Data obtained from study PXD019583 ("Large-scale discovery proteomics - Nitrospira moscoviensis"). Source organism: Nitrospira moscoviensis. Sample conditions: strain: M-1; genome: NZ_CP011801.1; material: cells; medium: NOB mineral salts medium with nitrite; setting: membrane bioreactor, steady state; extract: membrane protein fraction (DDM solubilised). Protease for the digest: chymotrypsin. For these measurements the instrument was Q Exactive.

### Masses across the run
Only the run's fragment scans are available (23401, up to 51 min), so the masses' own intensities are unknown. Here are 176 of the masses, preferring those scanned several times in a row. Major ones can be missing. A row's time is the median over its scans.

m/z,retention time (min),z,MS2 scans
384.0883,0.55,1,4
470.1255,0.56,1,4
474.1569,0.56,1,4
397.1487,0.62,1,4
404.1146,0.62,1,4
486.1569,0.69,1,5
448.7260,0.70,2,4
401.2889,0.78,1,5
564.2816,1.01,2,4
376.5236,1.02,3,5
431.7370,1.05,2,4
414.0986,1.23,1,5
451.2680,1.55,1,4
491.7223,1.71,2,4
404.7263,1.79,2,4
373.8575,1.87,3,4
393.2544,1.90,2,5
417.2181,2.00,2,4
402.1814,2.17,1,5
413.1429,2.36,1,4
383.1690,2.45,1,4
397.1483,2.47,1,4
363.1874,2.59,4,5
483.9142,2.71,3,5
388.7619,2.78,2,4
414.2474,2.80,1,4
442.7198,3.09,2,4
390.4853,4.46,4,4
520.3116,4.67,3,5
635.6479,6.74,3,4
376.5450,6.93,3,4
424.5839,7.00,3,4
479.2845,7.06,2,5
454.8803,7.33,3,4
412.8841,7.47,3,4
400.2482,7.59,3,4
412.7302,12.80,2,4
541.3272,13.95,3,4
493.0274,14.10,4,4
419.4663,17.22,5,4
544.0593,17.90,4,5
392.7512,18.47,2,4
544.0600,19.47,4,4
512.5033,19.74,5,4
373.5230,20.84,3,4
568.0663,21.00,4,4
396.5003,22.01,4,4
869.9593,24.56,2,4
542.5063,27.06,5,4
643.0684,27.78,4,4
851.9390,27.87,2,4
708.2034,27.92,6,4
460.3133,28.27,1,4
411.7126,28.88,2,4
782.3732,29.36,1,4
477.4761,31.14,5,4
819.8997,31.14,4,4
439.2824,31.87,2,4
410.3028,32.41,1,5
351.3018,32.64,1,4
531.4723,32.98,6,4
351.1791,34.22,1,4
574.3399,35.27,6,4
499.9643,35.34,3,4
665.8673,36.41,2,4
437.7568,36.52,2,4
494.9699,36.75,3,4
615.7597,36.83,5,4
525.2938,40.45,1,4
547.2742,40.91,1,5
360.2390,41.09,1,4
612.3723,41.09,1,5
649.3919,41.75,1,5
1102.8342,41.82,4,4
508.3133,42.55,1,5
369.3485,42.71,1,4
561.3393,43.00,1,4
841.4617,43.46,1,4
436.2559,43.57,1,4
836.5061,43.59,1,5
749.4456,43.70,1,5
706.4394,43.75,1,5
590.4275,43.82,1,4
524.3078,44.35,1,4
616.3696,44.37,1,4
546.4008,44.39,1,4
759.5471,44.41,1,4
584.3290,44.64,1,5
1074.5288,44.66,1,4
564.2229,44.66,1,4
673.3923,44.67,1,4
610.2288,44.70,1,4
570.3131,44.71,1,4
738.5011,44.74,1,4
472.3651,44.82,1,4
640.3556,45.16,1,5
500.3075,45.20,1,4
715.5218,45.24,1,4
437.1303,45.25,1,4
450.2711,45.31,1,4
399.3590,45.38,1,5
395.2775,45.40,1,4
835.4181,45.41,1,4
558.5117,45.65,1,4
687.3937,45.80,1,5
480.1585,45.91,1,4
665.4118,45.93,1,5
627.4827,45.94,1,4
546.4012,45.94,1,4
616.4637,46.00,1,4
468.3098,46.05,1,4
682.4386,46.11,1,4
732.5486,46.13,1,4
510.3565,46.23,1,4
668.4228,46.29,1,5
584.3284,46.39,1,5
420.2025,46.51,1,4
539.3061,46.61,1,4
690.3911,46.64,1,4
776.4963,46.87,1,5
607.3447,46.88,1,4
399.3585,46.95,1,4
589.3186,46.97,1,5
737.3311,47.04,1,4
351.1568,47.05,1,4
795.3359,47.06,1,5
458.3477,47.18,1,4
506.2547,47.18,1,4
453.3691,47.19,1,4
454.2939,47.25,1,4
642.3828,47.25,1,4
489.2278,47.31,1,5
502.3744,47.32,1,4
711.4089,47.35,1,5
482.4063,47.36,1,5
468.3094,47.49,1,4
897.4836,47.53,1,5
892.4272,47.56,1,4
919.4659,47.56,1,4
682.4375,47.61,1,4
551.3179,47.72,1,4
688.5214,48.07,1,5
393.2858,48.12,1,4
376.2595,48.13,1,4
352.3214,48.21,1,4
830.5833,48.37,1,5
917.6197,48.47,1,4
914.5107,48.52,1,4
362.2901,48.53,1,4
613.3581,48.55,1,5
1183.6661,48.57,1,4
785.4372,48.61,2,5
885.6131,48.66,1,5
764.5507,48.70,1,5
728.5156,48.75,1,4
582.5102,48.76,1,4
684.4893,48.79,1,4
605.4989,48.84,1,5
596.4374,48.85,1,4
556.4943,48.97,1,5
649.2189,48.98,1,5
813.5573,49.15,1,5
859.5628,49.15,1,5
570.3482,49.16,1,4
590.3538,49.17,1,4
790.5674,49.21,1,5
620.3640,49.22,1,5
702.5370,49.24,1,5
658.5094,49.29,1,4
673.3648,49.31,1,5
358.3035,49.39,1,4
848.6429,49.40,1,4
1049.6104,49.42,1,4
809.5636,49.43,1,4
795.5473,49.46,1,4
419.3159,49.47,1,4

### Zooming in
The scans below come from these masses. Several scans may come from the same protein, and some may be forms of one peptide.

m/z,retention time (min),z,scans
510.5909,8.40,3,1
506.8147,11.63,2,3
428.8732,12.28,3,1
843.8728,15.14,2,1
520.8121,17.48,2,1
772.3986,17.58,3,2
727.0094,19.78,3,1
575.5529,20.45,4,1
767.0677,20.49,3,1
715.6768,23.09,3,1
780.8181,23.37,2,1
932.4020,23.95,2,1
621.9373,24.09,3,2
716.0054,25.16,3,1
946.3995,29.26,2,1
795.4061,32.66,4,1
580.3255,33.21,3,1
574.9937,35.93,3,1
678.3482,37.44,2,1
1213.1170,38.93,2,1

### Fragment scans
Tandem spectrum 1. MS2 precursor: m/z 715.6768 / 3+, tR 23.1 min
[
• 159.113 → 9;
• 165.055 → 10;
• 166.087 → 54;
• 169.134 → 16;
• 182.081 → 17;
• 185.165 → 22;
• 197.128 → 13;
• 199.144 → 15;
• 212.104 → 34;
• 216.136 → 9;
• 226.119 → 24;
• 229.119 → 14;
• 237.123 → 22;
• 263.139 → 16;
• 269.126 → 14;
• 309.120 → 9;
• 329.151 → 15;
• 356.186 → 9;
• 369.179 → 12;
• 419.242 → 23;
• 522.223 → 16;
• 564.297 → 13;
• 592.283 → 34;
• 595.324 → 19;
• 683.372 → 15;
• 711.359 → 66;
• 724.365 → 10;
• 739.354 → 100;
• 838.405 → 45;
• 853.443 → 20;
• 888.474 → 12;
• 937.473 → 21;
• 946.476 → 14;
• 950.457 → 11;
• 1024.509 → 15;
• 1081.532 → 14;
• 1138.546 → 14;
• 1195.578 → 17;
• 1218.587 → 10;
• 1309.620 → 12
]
Proposed peptides: {"SSRGGFFPNGGGSVNERTTAF": 0.99}
Peaks accounted for: y1 (166.087), int PN (212.104), y2 (237.123), int PNG (269.126), b6 (592.283), y5 (595.324), a7 (711.359), y6 (724.365), b7 (739.354), y7 (838.405), y8 (937.473), b9 (950.457), y9 (1024.509), y10 (1081.532), y11 (1138.546), y12 (1195.578), y13 (1309.620)

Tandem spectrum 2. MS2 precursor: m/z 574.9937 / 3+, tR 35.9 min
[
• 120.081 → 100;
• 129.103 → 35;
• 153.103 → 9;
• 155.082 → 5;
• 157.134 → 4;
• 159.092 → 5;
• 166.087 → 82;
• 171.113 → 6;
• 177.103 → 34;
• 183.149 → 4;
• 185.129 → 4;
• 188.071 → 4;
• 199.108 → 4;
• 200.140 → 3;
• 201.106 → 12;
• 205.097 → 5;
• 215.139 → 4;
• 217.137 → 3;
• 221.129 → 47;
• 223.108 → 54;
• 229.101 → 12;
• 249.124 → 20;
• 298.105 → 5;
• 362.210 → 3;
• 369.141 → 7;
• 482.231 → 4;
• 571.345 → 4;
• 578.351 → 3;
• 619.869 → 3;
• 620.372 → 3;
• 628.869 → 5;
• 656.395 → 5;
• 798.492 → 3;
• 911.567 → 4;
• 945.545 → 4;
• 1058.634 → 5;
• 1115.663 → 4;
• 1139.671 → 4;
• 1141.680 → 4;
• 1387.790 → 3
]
Proposed peptides: {"TFLDKRLAITPMIGF": 0.99}
Peaks accounted for: Imm-F (120.081), int LA-CO (157.134), y1 (166.087), int IG (171.113), int LA (185.129), int TP (199.108), int PM-CO (201.106), y2-H2O (205.097), int IT (215.139), a2 (221.129), y2 (223.108), int PM (229.101), b2 (249.124), b3 (362.210), b10-H2O++ (571.345), b11-H2O++ (619.869), b11-H2O++ M+1 (620.372), b11++ (628.869), b8 (945.545), b9 (1058.634), b10-H2O (1141.680), b12 (1387.790)

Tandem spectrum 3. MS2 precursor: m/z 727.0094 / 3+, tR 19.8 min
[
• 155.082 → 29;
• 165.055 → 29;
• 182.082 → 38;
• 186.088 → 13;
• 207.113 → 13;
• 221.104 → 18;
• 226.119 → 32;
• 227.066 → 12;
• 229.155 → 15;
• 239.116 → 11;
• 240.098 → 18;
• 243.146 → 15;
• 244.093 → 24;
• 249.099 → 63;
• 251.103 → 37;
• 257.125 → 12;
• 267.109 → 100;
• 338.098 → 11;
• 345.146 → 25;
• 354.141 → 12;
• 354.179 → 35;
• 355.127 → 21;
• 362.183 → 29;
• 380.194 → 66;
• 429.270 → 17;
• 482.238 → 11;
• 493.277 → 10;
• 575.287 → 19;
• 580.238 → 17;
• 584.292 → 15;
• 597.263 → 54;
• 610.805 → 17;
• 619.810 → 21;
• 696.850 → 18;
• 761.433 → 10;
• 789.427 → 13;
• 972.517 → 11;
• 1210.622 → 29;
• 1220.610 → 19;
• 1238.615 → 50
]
Proposed peptides: {"EHLLTTRDNSAPGAQQDYY": 0.90}
Peaks accounted for: int PG (155.082), y1 (182.082), int APG (226.119), a2 (239.116), int QD (244.093), b2-H2O (249.099), int QQ (257.125), b2 (267.109), y2 (345.146), int PGAQ (354.179), b3-H2O (362.183), b3 (380.194), int LLTT (429.270), int PGAQQ (482.238), b4 (493.277), b10-H2O++ (575.287), b10++ (584.292), int PGAQQD (597.263), b11-H2O++ (610.805), b11++ (619.810), b13++ (696.850), a11 (1210.622), b11-H2O (1220.610), b11 (1238.615)

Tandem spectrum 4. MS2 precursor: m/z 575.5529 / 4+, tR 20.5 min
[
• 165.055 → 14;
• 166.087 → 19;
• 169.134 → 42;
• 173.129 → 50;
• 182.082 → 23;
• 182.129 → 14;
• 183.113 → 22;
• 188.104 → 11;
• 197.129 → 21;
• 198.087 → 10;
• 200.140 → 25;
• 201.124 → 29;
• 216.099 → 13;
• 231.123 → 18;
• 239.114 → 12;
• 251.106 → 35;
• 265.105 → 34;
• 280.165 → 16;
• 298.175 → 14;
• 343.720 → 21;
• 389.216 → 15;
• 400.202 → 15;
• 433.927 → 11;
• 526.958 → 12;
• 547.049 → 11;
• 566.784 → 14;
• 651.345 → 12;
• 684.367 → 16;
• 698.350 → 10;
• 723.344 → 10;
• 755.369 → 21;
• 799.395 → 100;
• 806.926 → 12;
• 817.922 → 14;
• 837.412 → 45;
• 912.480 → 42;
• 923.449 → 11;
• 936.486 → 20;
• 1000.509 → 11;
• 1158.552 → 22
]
Proposed peptides: {"TPRVTEDLMDTKKHPVTVTM": 0.90}
Peaks accounted for: y2 (251.106), int PVT-H2O (280.165), int PVT (298.175), b7++ (400.202), b6 (684.367), int PRVTED (698.350), b7 (799.395), b14-H2O++ (817.922), b8 (912.480), b10 (1158.552)

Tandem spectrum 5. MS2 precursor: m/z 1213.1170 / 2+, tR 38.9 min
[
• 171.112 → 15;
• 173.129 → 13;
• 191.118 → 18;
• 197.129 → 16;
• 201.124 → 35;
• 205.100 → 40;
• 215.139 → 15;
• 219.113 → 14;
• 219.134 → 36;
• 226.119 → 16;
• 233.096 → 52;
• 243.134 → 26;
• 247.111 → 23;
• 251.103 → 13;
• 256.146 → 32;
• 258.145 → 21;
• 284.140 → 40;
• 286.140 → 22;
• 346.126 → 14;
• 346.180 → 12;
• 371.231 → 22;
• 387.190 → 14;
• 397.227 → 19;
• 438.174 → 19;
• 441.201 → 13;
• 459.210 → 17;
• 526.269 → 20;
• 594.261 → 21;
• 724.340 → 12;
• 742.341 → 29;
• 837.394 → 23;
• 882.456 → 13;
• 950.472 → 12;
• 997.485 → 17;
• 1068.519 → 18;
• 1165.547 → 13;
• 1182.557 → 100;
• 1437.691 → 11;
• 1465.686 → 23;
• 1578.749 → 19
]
Proposed peptides: {"TMISGVGVHDANPWLETDIGLSL": 0.90}
Peaks accounted for: int IG (171.112), y2-H2O (201.124), a2 (205.100), int LE-CO (215.139), y2 (219.134), b2 (233.096), int LE (243.134), int PW-CO (256.146), int ISG (258.145), int PW (284.140), int DIG (286.140), int ETD (346.126), b3 (346.180), y4-H2O (371.231), int TDIG (387.190), int PWL (397.227), int HDAN (438.174), int LETD (459.210), int PWLE (526.269), b14-H2O++ (724.340), int PWLETD (742.341), b9 (882.456), b10 (997.485), b11 (1068.519), b12-NH3 (1165.547), b12 (1182.557), a14 (1437.691), b14 (1465.686), b15 (1578.749)

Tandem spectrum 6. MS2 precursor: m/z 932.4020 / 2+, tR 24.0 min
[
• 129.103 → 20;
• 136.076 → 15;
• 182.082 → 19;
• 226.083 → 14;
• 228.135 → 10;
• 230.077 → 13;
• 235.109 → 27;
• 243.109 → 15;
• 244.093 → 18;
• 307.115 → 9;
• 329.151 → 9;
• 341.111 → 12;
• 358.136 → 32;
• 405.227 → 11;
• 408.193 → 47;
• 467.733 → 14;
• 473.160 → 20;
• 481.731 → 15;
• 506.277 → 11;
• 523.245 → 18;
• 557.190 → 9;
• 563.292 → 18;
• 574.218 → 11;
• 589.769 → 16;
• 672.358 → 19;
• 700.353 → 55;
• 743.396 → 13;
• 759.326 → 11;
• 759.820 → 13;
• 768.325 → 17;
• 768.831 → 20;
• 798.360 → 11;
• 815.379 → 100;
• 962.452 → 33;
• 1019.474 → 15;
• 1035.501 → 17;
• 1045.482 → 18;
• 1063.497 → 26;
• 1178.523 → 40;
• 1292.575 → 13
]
Proposed peptides: {"RFTTGHDFTDNQDFY": 0.99}
Peaks accounted for: Imm-Y (136.076), y1 (182.082), int DN (230.077), int NQ (243.109), int QD (244.093), y2 (329.151), int DNQ (358.136), b3 (405.227), b7++ (408.193), b8++ (481.731), b4 (506.277), b9-H2O++ (523.245), b5 (563.292), b10++ (589.769), a6 (672.358), b6 (700.353), b13-H2O++ (759.326), b13-NH3++ (759.820), b13++ (768.325), b13++ M+1 (768.831), b7-NH3 (798.360), b7 (815.379), b8 (962.452), a9 (1035.501), b9-H2O (1045.482), b9 (1063.497), b10 (1178.523), b11 (1292.575)

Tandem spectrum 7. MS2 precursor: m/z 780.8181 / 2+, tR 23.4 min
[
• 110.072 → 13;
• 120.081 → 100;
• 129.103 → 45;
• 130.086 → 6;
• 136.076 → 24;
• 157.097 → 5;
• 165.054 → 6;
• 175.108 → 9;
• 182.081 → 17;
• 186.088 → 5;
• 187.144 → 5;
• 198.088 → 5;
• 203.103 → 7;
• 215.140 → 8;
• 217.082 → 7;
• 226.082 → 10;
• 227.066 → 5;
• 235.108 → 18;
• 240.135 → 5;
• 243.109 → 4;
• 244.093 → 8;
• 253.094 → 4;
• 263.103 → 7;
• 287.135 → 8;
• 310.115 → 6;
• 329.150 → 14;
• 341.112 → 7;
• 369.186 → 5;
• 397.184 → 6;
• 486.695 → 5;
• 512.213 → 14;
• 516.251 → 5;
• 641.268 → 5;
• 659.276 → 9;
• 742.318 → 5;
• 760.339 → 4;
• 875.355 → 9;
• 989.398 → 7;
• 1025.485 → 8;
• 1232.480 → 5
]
Compared with scan 6, this peptide measures about 303.17 Da lighter. Shared peaks include scan 6's y1 and y2. Moved by the same mass: scan 6's b4 to 203.103 (b2 here), b6 to 397.184 (b4 here), b7 to 512.213 (b5 here), b8 to 659.276 (b6 here), b10 to 875.355 (b8 here).
Proposed peptides: {"TTGHDFTDNQDFY": 0.99}
Peaks accounted for: Imm-H (110.072), Imm-F (120.081), Imm-Y (136.076), a2 (175.108), y1 (182.081), b2 (203.103), int TD (217.082), int DF-CO (235.108), int NQ (243.109), int QD (244.093), int HD (253.094), int DF (263.103), int GHD (310.115), y2 (329.150), a4 (369.186), b4 (397.184), b9-NH3++ (486.695), b5 (512.213), b6-H2O (641.268), b6 (659.276), b7-H2O (742.318), b8 (875.355), b9 (989.398), b11 (1232.480)

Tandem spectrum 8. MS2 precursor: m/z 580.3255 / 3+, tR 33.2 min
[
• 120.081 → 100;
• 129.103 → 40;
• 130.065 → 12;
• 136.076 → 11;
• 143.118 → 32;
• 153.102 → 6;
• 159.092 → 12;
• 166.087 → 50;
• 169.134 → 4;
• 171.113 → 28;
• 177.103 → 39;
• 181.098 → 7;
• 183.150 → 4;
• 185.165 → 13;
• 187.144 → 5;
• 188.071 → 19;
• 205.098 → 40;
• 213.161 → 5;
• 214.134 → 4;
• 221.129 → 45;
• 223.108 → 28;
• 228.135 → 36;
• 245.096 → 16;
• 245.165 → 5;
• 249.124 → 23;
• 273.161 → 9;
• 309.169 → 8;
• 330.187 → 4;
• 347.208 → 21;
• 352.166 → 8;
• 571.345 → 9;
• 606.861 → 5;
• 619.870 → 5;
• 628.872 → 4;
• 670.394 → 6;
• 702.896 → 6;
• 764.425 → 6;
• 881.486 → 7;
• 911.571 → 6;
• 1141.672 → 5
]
Relative to scan 2, this peptide measures about 16.00 Da heavier. The peaks in common include scan 2's b2, b11++, y1 and y2.
Proposed peptides: {"TFLDKRLAITPM[Oxidation]IGF": 0.90}
Peaks accounted for: Imm-F (120.081), y1 (166.087), y2-H2O (205.098), a2 (221.129), y2 (223.108), b2 (249.124), b10-H2O++ (571.345), b11-H2O++ (619.870), b11++ (628.872), b10-H2O (1141.672)

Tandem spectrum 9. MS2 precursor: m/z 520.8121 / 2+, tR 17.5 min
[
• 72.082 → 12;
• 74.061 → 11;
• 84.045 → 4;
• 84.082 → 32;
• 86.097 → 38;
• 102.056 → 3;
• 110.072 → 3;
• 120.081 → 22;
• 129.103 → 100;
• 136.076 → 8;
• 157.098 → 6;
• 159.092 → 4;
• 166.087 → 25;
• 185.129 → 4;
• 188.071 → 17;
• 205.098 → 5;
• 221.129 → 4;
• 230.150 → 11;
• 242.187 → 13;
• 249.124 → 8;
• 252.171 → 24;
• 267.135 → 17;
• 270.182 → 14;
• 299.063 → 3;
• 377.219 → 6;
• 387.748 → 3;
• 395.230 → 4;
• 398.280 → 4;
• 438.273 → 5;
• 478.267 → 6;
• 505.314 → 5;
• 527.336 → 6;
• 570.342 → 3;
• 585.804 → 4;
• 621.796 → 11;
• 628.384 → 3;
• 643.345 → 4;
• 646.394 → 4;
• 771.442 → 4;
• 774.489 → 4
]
Proposed peptides: {"[Formyl]-KLKFTKTF": 0.75}
Peaks accounted for: Imm-T (74.061), Imm-K-NH3 (84.082), Imm-L/I (86.097), Imm-F (120.081), a1 (129.103), b1 (157.098), y1 (166.087), int TK (230.150), a2 (242.187), y2-H2O (249.124), b2-H2O (252.171), y2 (267.135), b2 (270.182), y3-H2O (377.219), b6++ (387.748), y3 (395.230), b3 (398.280), b7++ (438.273), y4-H2O (478.267), int KFTK (505.314), b4-H2O (527.336), b5-H2O (628.384), y5 (643.345), b5 (646.394), y6 (771.442), b6 (774.489)

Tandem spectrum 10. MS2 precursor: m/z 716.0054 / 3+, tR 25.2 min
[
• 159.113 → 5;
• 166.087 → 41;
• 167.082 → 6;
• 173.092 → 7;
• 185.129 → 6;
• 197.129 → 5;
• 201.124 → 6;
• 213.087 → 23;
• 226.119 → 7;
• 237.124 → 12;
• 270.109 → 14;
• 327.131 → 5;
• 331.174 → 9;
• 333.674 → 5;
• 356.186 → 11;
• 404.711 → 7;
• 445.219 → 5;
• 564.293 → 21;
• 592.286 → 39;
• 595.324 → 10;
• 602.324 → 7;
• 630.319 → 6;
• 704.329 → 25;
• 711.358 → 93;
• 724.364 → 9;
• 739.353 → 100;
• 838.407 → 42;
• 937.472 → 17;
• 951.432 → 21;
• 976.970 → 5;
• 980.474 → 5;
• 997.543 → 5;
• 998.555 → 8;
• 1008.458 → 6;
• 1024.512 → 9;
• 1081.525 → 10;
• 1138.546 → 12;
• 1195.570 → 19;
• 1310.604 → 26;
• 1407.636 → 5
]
Compared with scan 1, this peptide measures about 0.99 Da heavier. The peaks in common include that scan's y5, y6, y7, y8, y9, y10, y11 and y12. Shifted by that mass: scan 1's b9 to 951.432, y13 to 1310.604.
Proposed peptides: {"SSRGGFFPN[Deamidated]GGGSVNERTTAF": 0.99}
Peaks accounted for: y1 (166.087), int TA (173.092), int PN[Deamidated] (213.087), y2 (237.124), int PN[Deamidated]G (270.109), int PN[Deamidated]GG (327.131), b3 (331.174), b5 (445.219), a6 (564.293), b6 (592.286), y5 (595.324), y14++ (704.329), a7 (711.358), y6 (724.364), b7 (739.353), y7 (838.407), y8 (937.472), b9 (951.432), b10 (1008.458), y9 (1024.512), y10 (1081.525), y11 (1138.546), y12 (1195.570), y13 (1310.604), y14 (1407.636)

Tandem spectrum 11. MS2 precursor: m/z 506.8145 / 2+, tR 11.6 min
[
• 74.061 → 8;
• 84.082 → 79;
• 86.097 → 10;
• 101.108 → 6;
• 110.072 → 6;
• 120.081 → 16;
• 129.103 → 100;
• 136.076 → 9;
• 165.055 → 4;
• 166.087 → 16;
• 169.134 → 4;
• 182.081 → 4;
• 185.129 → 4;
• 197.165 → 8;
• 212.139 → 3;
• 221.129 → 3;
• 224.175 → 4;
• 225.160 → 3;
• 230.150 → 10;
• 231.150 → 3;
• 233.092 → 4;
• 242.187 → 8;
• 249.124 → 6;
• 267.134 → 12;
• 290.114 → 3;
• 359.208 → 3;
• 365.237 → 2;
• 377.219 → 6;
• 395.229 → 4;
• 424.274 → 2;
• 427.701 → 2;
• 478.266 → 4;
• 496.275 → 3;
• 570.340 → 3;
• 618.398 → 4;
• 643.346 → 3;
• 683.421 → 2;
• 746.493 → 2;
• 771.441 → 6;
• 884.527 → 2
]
Proposed peptides: {"KLKFTKTF": 0.99}
Peaks accounted for: Imm-T (74.061), Imm-K-NH3 (84.082), Imm-L/I (86.097), a1 (101.108), Imm-F (120.081), y1 (166.087), b2-H2O (224.175), b2-NH3 (225.160), b2 (242.187), y2-H2O (249.124), y2 (267.134), b6-NH3++ (365.237), y3-H2O (377.219), y3 (395.229), b7++ (424.274), y4-H2O (478.266), y4 (496.275), b5 (618.398), y5 (643.346), b6 (746.493), y6 (771.441), y7 (884.527)

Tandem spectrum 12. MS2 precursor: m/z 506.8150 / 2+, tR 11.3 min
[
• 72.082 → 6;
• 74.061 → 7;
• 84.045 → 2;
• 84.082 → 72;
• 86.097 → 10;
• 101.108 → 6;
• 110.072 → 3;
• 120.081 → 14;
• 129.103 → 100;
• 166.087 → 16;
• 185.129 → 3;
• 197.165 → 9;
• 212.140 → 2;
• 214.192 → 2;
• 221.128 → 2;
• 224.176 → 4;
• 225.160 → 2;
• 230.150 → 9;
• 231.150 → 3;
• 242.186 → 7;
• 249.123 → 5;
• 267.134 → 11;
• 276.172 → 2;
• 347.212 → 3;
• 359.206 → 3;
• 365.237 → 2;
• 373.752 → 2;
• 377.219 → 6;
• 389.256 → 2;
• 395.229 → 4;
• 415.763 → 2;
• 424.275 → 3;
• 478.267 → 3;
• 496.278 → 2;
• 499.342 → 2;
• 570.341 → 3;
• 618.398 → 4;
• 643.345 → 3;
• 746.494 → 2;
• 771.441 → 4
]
Same precursor as scan 11 and at about the same time. The peaks in common include that scan's b6, b7++, y1, y2, y3, y4, y5 and y6.
Proposed peptides: {"KLKFTKTF": 0.99}
Peaks accounted for: Imm-T (74.061), Imm-K-NH3 (84.082), Imm-L/I (86.097), a1 (101.108), Imm-F (120.081), y1 (166.087), a2 (214.192), b2-H2O (224.176), b2-NH3 (225.160), b2 (242.186), y2-H2O (249.123), y2 (267.134), b6-NH3++ (365.237), b6++ (373.752), y3-H2O (377.219), int LKF (389.256), y3 (395.229), b7-NH3++ (415.763), b7++ (424.275), y4-H2O (478.267), y4 (496.278), b4-H2O (499.342), b5 (618.398), y5 (643.345), b6 (746.494), y6 (771.441)

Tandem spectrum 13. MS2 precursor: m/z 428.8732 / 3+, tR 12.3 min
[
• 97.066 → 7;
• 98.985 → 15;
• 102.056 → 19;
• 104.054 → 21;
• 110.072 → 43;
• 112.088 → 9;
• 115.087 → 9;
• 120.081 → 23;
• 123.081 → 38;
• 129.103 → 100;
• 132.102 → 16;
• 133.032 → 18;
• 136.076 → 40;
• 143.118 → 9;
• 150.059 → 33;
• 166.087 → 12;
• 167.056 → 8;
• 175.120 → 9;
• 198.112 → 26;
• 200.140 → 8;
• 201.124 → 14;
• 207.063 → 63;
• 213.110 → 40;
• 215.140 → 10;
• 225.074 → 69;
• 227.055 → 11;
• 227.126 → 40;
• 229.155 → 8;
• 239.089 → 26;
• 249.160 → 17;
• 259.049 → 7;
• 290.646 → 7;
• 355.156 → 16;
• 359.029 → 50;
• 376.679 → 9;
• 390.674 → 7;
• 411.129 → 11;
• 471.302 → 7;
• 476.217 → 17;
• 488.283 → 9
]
Proposed peptides: no peptide assigned

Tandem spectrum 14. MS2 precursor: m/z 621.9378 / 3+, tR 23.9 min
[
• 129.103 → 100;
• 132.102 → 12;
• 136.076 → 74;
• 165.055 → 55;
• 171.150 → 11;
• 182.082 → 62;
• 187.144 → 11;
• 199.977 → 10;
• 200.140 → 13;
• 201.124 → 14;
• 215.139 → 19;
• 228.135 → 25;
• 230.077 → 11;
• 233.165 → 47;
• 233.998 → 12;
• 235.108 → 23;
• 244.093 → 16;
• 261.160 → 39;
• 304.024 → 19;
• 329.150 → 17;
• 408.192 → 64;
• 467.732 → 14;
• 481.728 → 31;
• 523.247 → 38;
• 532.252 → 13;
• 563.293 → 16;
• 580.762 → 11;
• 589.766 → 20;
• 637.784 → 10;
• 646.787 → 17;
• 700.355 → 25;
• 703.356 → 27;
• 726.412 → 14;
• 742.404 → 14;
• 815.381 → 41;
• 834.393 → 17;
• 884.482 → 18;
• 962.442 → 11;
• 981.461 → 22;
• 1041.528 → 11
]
Same neutral mass as scan 6, at another charge and at about the same time. Shared peaks include that scan's b6, b7, b7++, b8, b8++, b10++, y1 and y2.
Proposed peptides: {"RFTTGHDFTDNQDFY": 0.99}
Peaks accounted for: Imm-Y (136.076), y1 (182.082), int DN (230.077), int QD (244.093), y2 (329.150), b7++ (408.192), b8++ (481.728), b9-H2O++ (523.247), b9++ (532.252), b5 (563.293), b10-H2O++ (580.762), b10++ (589.766), b11-H2O++ (637.784), b11++ (646.787), b6 (700.355), b7 (815.381), b8 (962.442)

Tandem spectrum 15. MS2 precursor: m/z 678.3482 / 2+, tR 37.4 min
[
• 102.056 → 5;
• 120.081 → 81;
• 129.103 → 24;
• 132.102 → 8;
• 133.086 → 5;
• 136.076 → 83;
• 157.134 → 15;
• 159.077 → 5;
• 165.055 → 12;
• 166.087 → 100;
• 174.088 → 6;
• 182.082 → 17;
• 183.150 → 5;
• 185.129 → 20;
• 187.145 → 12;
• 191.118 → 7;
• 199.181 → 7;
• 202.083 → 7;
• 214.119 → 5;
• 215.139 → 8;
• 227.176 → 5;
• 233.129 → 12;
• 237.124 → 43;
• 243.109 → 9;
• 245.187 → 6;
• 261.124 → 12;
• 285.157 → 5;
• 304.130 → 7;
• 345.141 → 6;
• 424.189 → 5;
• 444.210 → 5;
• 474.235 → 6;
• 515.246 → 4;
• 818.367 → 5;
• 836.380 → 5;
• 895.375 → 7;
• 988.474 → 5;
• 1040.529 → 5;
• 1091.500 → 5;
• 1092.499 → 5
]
Proposed peptides: {"GTYGLTENVALAF": 0.90}
Peaks accounted for: Imm-E (102.056), Imm-F (120.081), Imm-Y (136.076), int AL-CO (157.134), b2 (159.077), y1 (166.087), int AL (185.129), int LT-CO (187.145), int NV (214.119), int LT (215.139), y2 (237.124), int NVA (285.157), b3-H2O (304.130), int TEN (345.141), int TENV (444.210), b5-H2O (474.235), b8-H2O (818.367), b8 (836.380), b10-H2O (988.474)

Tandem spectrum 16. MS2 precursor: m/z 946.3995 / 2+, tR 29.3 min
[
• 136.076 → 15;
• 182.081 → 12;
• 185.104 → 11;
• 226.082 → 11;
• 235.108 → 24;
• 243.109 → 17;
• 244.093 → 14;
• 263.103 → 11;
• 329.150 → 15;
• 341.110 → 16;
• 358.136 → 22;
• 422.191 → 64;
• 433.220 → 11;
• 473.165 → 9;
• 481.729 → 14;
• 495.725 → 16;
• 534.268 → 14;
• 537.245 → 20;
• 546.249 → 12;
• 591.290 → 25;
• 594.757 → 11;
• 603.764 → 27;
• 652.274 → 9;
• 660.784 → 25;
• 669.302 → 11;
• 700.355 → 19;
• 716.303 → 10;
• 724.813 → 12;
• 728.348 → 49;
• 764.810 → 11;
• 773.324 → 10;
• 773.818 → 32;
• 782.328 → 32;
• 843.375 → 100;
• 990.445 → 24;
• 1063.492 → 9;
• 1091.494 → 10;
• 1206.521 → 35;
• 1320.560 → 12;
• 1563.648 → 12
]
Compared with scan 14, this peptide measures about 27.99 Da heavier. Recurring here: scan 14's y1 and y2. Moved by the same mass, divided by the ion's charge: scan 14's b5 to 591.290, b6 to 728.348, b7 to 843.375, b7++ to 422.191, b8 to 990.445.
Proposed peptides: {"[Formyl]-RFTTGHDFTDNQDFY": 0.90}
Peaks accounted for: Imm-Y (136.076), y1 (182.081), b1 (185.104), int DF-CO (235.108), int NQ (243.109), int QD (244.093), int DF (263.103), y2 (329.150), int DNQ (358.136), b7++ (422.191), b3 (433.220), int DNQD (473.165), b8++ (495.725), b4 (534.268), b9-H2O++ (537.245), b9++ (546.249), b5 (591.290), b10-H2O++ (594.757), b10++ (603.764), b11-NH3++ (652.274), b11++ (660.784), a6 (700.355), b12-NH3++ (716.303), b12++ (724.813), b6 (728.348), b13-H2O++ (773.324), b13-NH3++ (773.818), b13++ (782.328), b7 (843.375), b8 (990.445), a9 (1063.492), b9 (1091.494), b10 (1206.521), b11 (1320.560), b13 (1563.648)

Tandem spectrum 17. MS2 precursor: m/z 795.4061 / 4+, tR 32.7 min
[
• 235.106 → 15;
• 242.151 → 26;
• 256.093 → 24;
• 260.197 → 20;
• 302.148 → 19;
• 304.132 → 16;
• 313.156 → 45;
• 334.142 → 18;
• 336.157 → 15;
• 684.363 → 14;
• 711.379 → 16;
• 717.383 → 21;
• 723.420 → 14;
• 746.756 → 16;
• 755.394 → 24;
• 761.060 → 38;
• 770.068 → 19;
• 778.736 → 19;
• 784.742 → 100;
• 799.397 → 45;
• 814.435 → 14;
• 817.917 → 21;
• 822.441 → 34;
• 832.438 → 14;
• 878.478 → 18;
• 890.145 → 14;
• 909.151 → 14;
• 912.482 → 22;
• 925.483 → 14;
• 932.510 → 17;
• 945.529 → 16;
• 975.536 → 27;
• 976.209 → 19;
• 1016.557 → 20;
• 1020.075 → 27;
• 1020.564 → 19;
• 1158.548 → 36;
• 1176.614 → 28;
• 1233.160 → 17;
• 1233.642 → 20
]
Against scan 4, the neutral mass is about 879.41 Da heavier. Recurring here: scan 4's b6, b7, b8 and b10.
Proposed peptides: {"TPRVTEDLMDTKKHPVTVTMALQADSFF": 0.90}
Peaks accounted for: int LQ (242.151), int TMA (304.132), y2 (313.156), b6 (684.363), b19+++ (717.383), b20+++ (761.060), b21+++ (784.742), b7 (799.397), b14-H2O++ (817.917), b22+++ (822.441), b8 (912.482), b10 (1158.548), b21++ (1176.614), b22++ (1233.160)

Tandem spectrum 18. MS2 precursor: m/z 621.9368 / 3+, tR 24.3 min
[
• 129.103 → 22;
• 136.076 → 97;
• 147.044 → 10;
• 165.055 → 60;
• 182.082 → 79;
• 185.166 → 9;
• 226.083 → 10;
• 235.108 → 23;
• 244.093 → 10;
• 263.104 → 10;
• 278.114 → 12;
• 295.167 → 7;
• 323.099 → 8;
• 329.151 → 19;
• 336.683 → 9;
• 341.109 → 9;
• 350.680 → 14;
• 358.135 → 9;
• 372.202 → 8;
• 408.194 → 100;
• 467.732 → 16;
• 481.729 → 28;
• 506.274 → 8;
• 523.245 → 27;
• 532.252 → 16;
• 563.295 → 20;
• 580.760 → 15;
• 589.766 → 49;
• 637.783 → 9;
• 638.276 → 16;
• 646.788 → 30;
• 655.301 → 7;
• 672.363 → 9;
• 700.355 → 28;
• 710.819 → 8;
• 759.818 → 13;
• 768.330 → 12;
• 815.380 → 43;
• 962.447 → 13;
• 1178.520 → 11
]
Same neutral mass as scan 6, at another charge and at about the same time. The peaks in common include that scan's b7++, b8, b8++, b10, b10++, b13++, y1 and y2.
Proposed peptides: {"RFTTGHDFTDNQDFY": 0.99}
Peaks accounted for: Imm-Y (136.076), y1 (182.082), int DF-CO (235.108), int QD (244.093), int DF (263.104), y2 (329.151), b6++ (350.680), int DNQ (358.135), b7++ (408.194), b8++ (481.729), b4 (506.274), b9-H2O++ (523.245), b9++ (532.252), b5 (563.295), b10-H2O++ (580.760), b10++ (589.766), b11-H2O++ (637.783), b11-NH3++ (638.276), b11++ (646.788), a6 (672.363), b6 (700.355), b12++ (710.819), b13-NH3++ (759.818), b13++ (768.330), b7 (815.380), b8 (962.447), b10 (1178.520)

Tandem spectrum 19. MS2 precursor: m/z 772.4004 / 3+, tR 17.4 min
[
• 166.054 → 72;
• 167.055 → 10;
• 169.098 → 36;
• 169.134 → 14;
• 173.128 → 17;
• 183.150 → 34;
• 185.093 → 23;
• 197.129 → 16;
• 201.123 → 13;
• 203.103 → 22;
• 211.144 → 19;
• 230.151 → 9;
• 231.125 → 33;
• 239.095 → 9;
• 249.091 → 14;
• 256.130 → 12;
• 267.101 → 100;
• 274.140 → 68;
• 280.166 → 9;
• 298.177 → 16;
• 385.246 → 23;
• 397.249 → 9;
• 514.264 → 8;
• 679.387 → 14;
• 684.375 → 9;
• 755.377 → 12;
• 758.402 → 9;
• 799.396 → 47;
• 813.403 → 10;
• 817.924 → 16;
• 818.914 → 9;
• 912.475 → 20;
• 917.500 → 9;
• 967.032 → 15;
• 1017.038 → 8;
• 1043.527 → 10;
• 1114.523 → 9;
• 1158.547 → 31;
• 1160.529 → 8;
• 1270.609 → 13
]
Relative to scan 4, this peptide measures about 16.00 Da heavier. The peaks in common include that scan's b6, b7, b8 and b10. Moved by the same mass: scan 4's y2 to 267.101.
Proposed peptides: {"TPRVTEDLMDTKKHPVTVTM[Oxidation]": 0.90}
Peaks accounted for: y1 (166.054), y1 M+1 (167.055), y2-CH4SO (203.103), y2-H2O (249.091), y2 (267.101), int PVT-H2O (280.166), int PVT (298.177), int PVTV (397.249), b6 (684.375), b13++ (758.402), b7 (799.396), b14-H2O++ (817.924), b8 (912.475), b9 (1043.527), b10 (1158.547)

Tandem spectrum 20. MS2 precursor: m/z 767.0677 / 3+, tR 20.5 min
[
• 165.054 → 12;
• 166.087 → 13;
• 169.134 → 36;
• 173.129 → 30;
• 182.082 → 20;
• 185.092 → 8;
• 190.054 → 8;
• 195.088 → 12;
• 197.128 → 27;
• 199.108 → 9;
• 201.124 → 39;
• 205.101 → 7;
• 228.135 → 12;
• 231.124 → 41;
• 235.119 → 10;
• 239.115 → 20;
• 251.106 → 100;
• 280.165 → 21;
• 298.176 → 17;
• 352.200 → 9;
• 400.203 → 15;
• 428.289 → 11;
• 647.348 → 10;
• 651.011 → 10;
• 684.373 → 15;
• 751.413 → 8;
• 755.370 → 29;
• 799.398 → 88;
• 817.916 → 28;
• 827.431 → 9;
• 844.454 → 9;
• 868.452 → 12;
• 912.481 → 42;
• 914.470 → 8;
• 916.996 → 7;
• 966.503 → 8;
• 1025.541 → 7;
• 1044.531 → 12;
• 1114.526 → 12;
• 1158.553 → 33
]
The same neutral mass as scan 4, at another charge and at about the same time. Recurring here: that scan's b6, b7, b7++, b8, b10 and y2.
Proposed peptides: {"TPRVTEDLMDTKKHPVTVTM": 0.90}
Peaks accounted for: int PV-CO (169.134), int VT-CO (173.129), int PV (197.128), b2 (199.108), int VT (201.124), int HP (235.119), y2 (251.106), int PVT-H2O (280.165), int PVT (298.176), b7++ (400.203), y6 (647.348), b6 (684.373), b7 (799.398), b14-H2O++ (817.916), b8 (912.481), b17-H2O++ (966.503), b10 (1158.553)

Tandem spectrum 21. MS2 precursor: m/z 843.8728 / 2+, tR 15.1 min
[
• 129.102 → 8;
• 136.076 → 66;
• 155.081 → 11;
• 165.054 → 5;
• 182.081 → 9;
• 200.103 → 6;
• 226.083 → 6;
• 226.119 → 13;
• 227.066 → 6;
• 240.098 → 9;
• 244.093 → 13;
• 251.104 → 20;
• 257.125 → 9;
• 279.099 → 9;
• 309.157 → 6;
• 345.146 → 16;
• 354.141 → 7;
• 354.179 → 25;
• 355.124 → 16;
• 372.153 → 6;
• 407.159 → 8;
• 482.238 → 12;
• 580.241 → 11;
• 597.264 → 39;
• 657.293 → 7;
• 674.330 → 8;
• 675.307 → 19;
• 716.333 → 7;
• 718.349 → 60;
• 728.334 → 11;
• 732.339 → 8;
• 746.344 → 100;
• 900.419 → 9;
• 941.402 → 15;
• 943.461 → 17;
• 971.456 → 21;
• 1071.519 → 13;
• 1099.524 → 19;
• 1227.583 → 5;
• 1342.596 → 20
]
Compared with scan 3, the neutral mass is about 492.28 Da lighter. Recurring here: scan 3's y1 and y2. Shifted by that mass: that scan's b11 to 746.344 (b7 here).
Proposed peptides: {"TTRDNSAPGAQQDYY": 0.99}
Peaks accounted for: Imm-Y (136.076), int PG (155.081), y1 (182.081), int AQ (200.103), int APG (226.119), int QD (244.093), int DY-CO (251.104), int QQ (257.125), int DY (279.099), y2 (345.146), int PGAQ (354.179), int QQD (372.153), int QDY (407.159), int PGAQQ (482.238), int PGAQQD (597.264), b6-H2O (657.293), b6 (675.307), a7 (718.349), b7-H2O (728.334), b7 (746.344), b9 (900.419), y8 (941.402), a10 (943.461), b10 (971.456), a11 (1071.519), b11 (1099.524), b12 (1227.583), b13 (1342.596)

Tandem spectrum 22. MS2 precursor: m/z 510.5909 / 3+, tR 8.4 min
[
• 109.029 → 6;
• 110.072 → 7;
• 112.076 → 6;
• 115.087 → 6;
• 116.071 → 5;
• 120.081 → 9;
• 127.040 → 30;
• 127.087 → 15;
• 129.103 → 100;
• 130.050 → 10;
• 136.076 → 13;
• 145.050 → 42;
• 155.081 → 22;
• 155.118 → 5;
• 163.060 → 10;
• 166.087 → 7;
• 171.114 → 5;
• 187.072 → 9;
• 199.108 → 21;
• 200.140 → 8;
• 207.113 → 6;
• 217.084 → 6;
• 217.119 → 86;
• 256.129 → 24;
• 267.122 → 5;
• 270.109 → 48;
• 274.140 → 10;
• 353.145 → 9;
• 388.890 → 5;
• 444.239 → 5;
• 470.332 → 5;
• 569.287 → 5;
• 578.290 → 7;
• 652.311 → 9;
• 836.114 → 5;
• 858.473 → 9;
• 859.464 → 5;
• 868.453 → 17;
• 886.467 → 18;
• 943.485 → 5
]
Proposed peptides: {"KAIRSEGGSPGDTGPT": 0.90}
Peaks accounted for: y2-H2O (199.108), b2 (200.140), y2 (217.119), y3-H2O (256.129), int PGD (270.109), y3 (274.140), b12-H2O++ (569.287), b12++ (578.290), b9-H2O (868.453), b9 (886.467)

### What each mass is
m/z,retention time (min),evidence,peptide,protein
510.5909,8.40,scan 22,KAIRSEGGSPGDTGPT,Uncharacterized protein (A0A0K2G9Z6)
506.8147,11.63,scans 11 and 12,KLKFTKTF,Uncharacterized protein (A0A0K2G9Z6)
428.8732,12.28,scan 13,unknown,-
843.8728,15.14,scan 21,TTRDNSAPGAQQDYY,Uncharacterized protein (A0A0K2G9Z6)
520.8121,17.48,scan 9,[Formyl]-KLKFTKTF (uncertain),"Uncharacterized protein (A0A0K2G9Z6), if the peptide is right"
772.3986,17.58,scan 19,TPRVTEDLMDTKKHPVTVTM[Oxidation],Uncharacterized protein (A0A0K2G9Z6)
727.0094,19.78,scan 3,EHLLTTRDNSAPGAQQDYY,Uncharacterized protein (A0A0K2G9Z6)
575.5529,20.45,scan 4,TPRVTEDLMDTKKHPVTVTM,Uncharacterized protein (A0A0K2G9Z6)
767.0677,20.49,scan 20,TPRVTEDLMDTKKHPVTVTM,Uncharacterized protein (A0A0K2G9Z6)
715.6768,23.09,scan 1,SSRGGFFPNGGGSVNERTTAF,Uncharacterized protein (A0A0K2G9Z6)
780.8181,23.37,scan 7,TTGHDFTDNQDFY,Uncharacterized protein (A0A0K2G9Z6)
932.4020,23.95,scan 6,RFTTGHDFTDNQDFY,Uncharacterized protein (A0A0K2G9Z6)
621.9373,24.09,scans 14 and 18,RFTTGHDFTDNQDFY,Uncharacterized protein (A0A0K2G9Z6)
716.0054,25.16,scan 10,SSRGGFFPN[Deamidated]GGGSVNERTTAF,Uncharacterized protein (A0A0K2G9Z6)
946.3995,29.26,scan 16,[Formyl]-RFTTGHDFTDNQDFY,Uncharacterized protein (A0A0K2G9Z6)
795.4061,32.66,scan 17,TPRVTEDLMDTKKHPVTVTMALQADSFF,Uncharacterized protein (A0A0K2G9Z6)
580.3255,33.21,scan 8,TFLDKRLAITPM[Oxidation]IGF,Uncharacterized protein (A0A0K2G9Z6)
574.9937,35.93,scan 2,TFLDKRLAITPMIGF,Uncharacterized protein (A0A0K2G9Z6)
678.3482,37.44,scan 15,GTYGLTENVALAF,Uncharacterized protein (A0A0K2G9Z6)
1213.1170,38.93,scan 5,TMISGVGVHDANPWLETDIGLSL,Uncharacterized protein (A0A0K2G9Z6)

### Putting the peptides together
- Scans 1, 2, 3, 4, 5, 6, 7, 8, 10, 11, 12, 14, 15, 16, 17, 18, 19, 20, 21 and 22: 12 peptides of Uncharacterized protein (NITMOv2_1266, A0A0K2G9Z6). These scans cover residues 59-86, 94-106, 112-149, 156-176, 202-217, 264-282 and 300-322 of its 322 residues. Scan 9 may belong here too.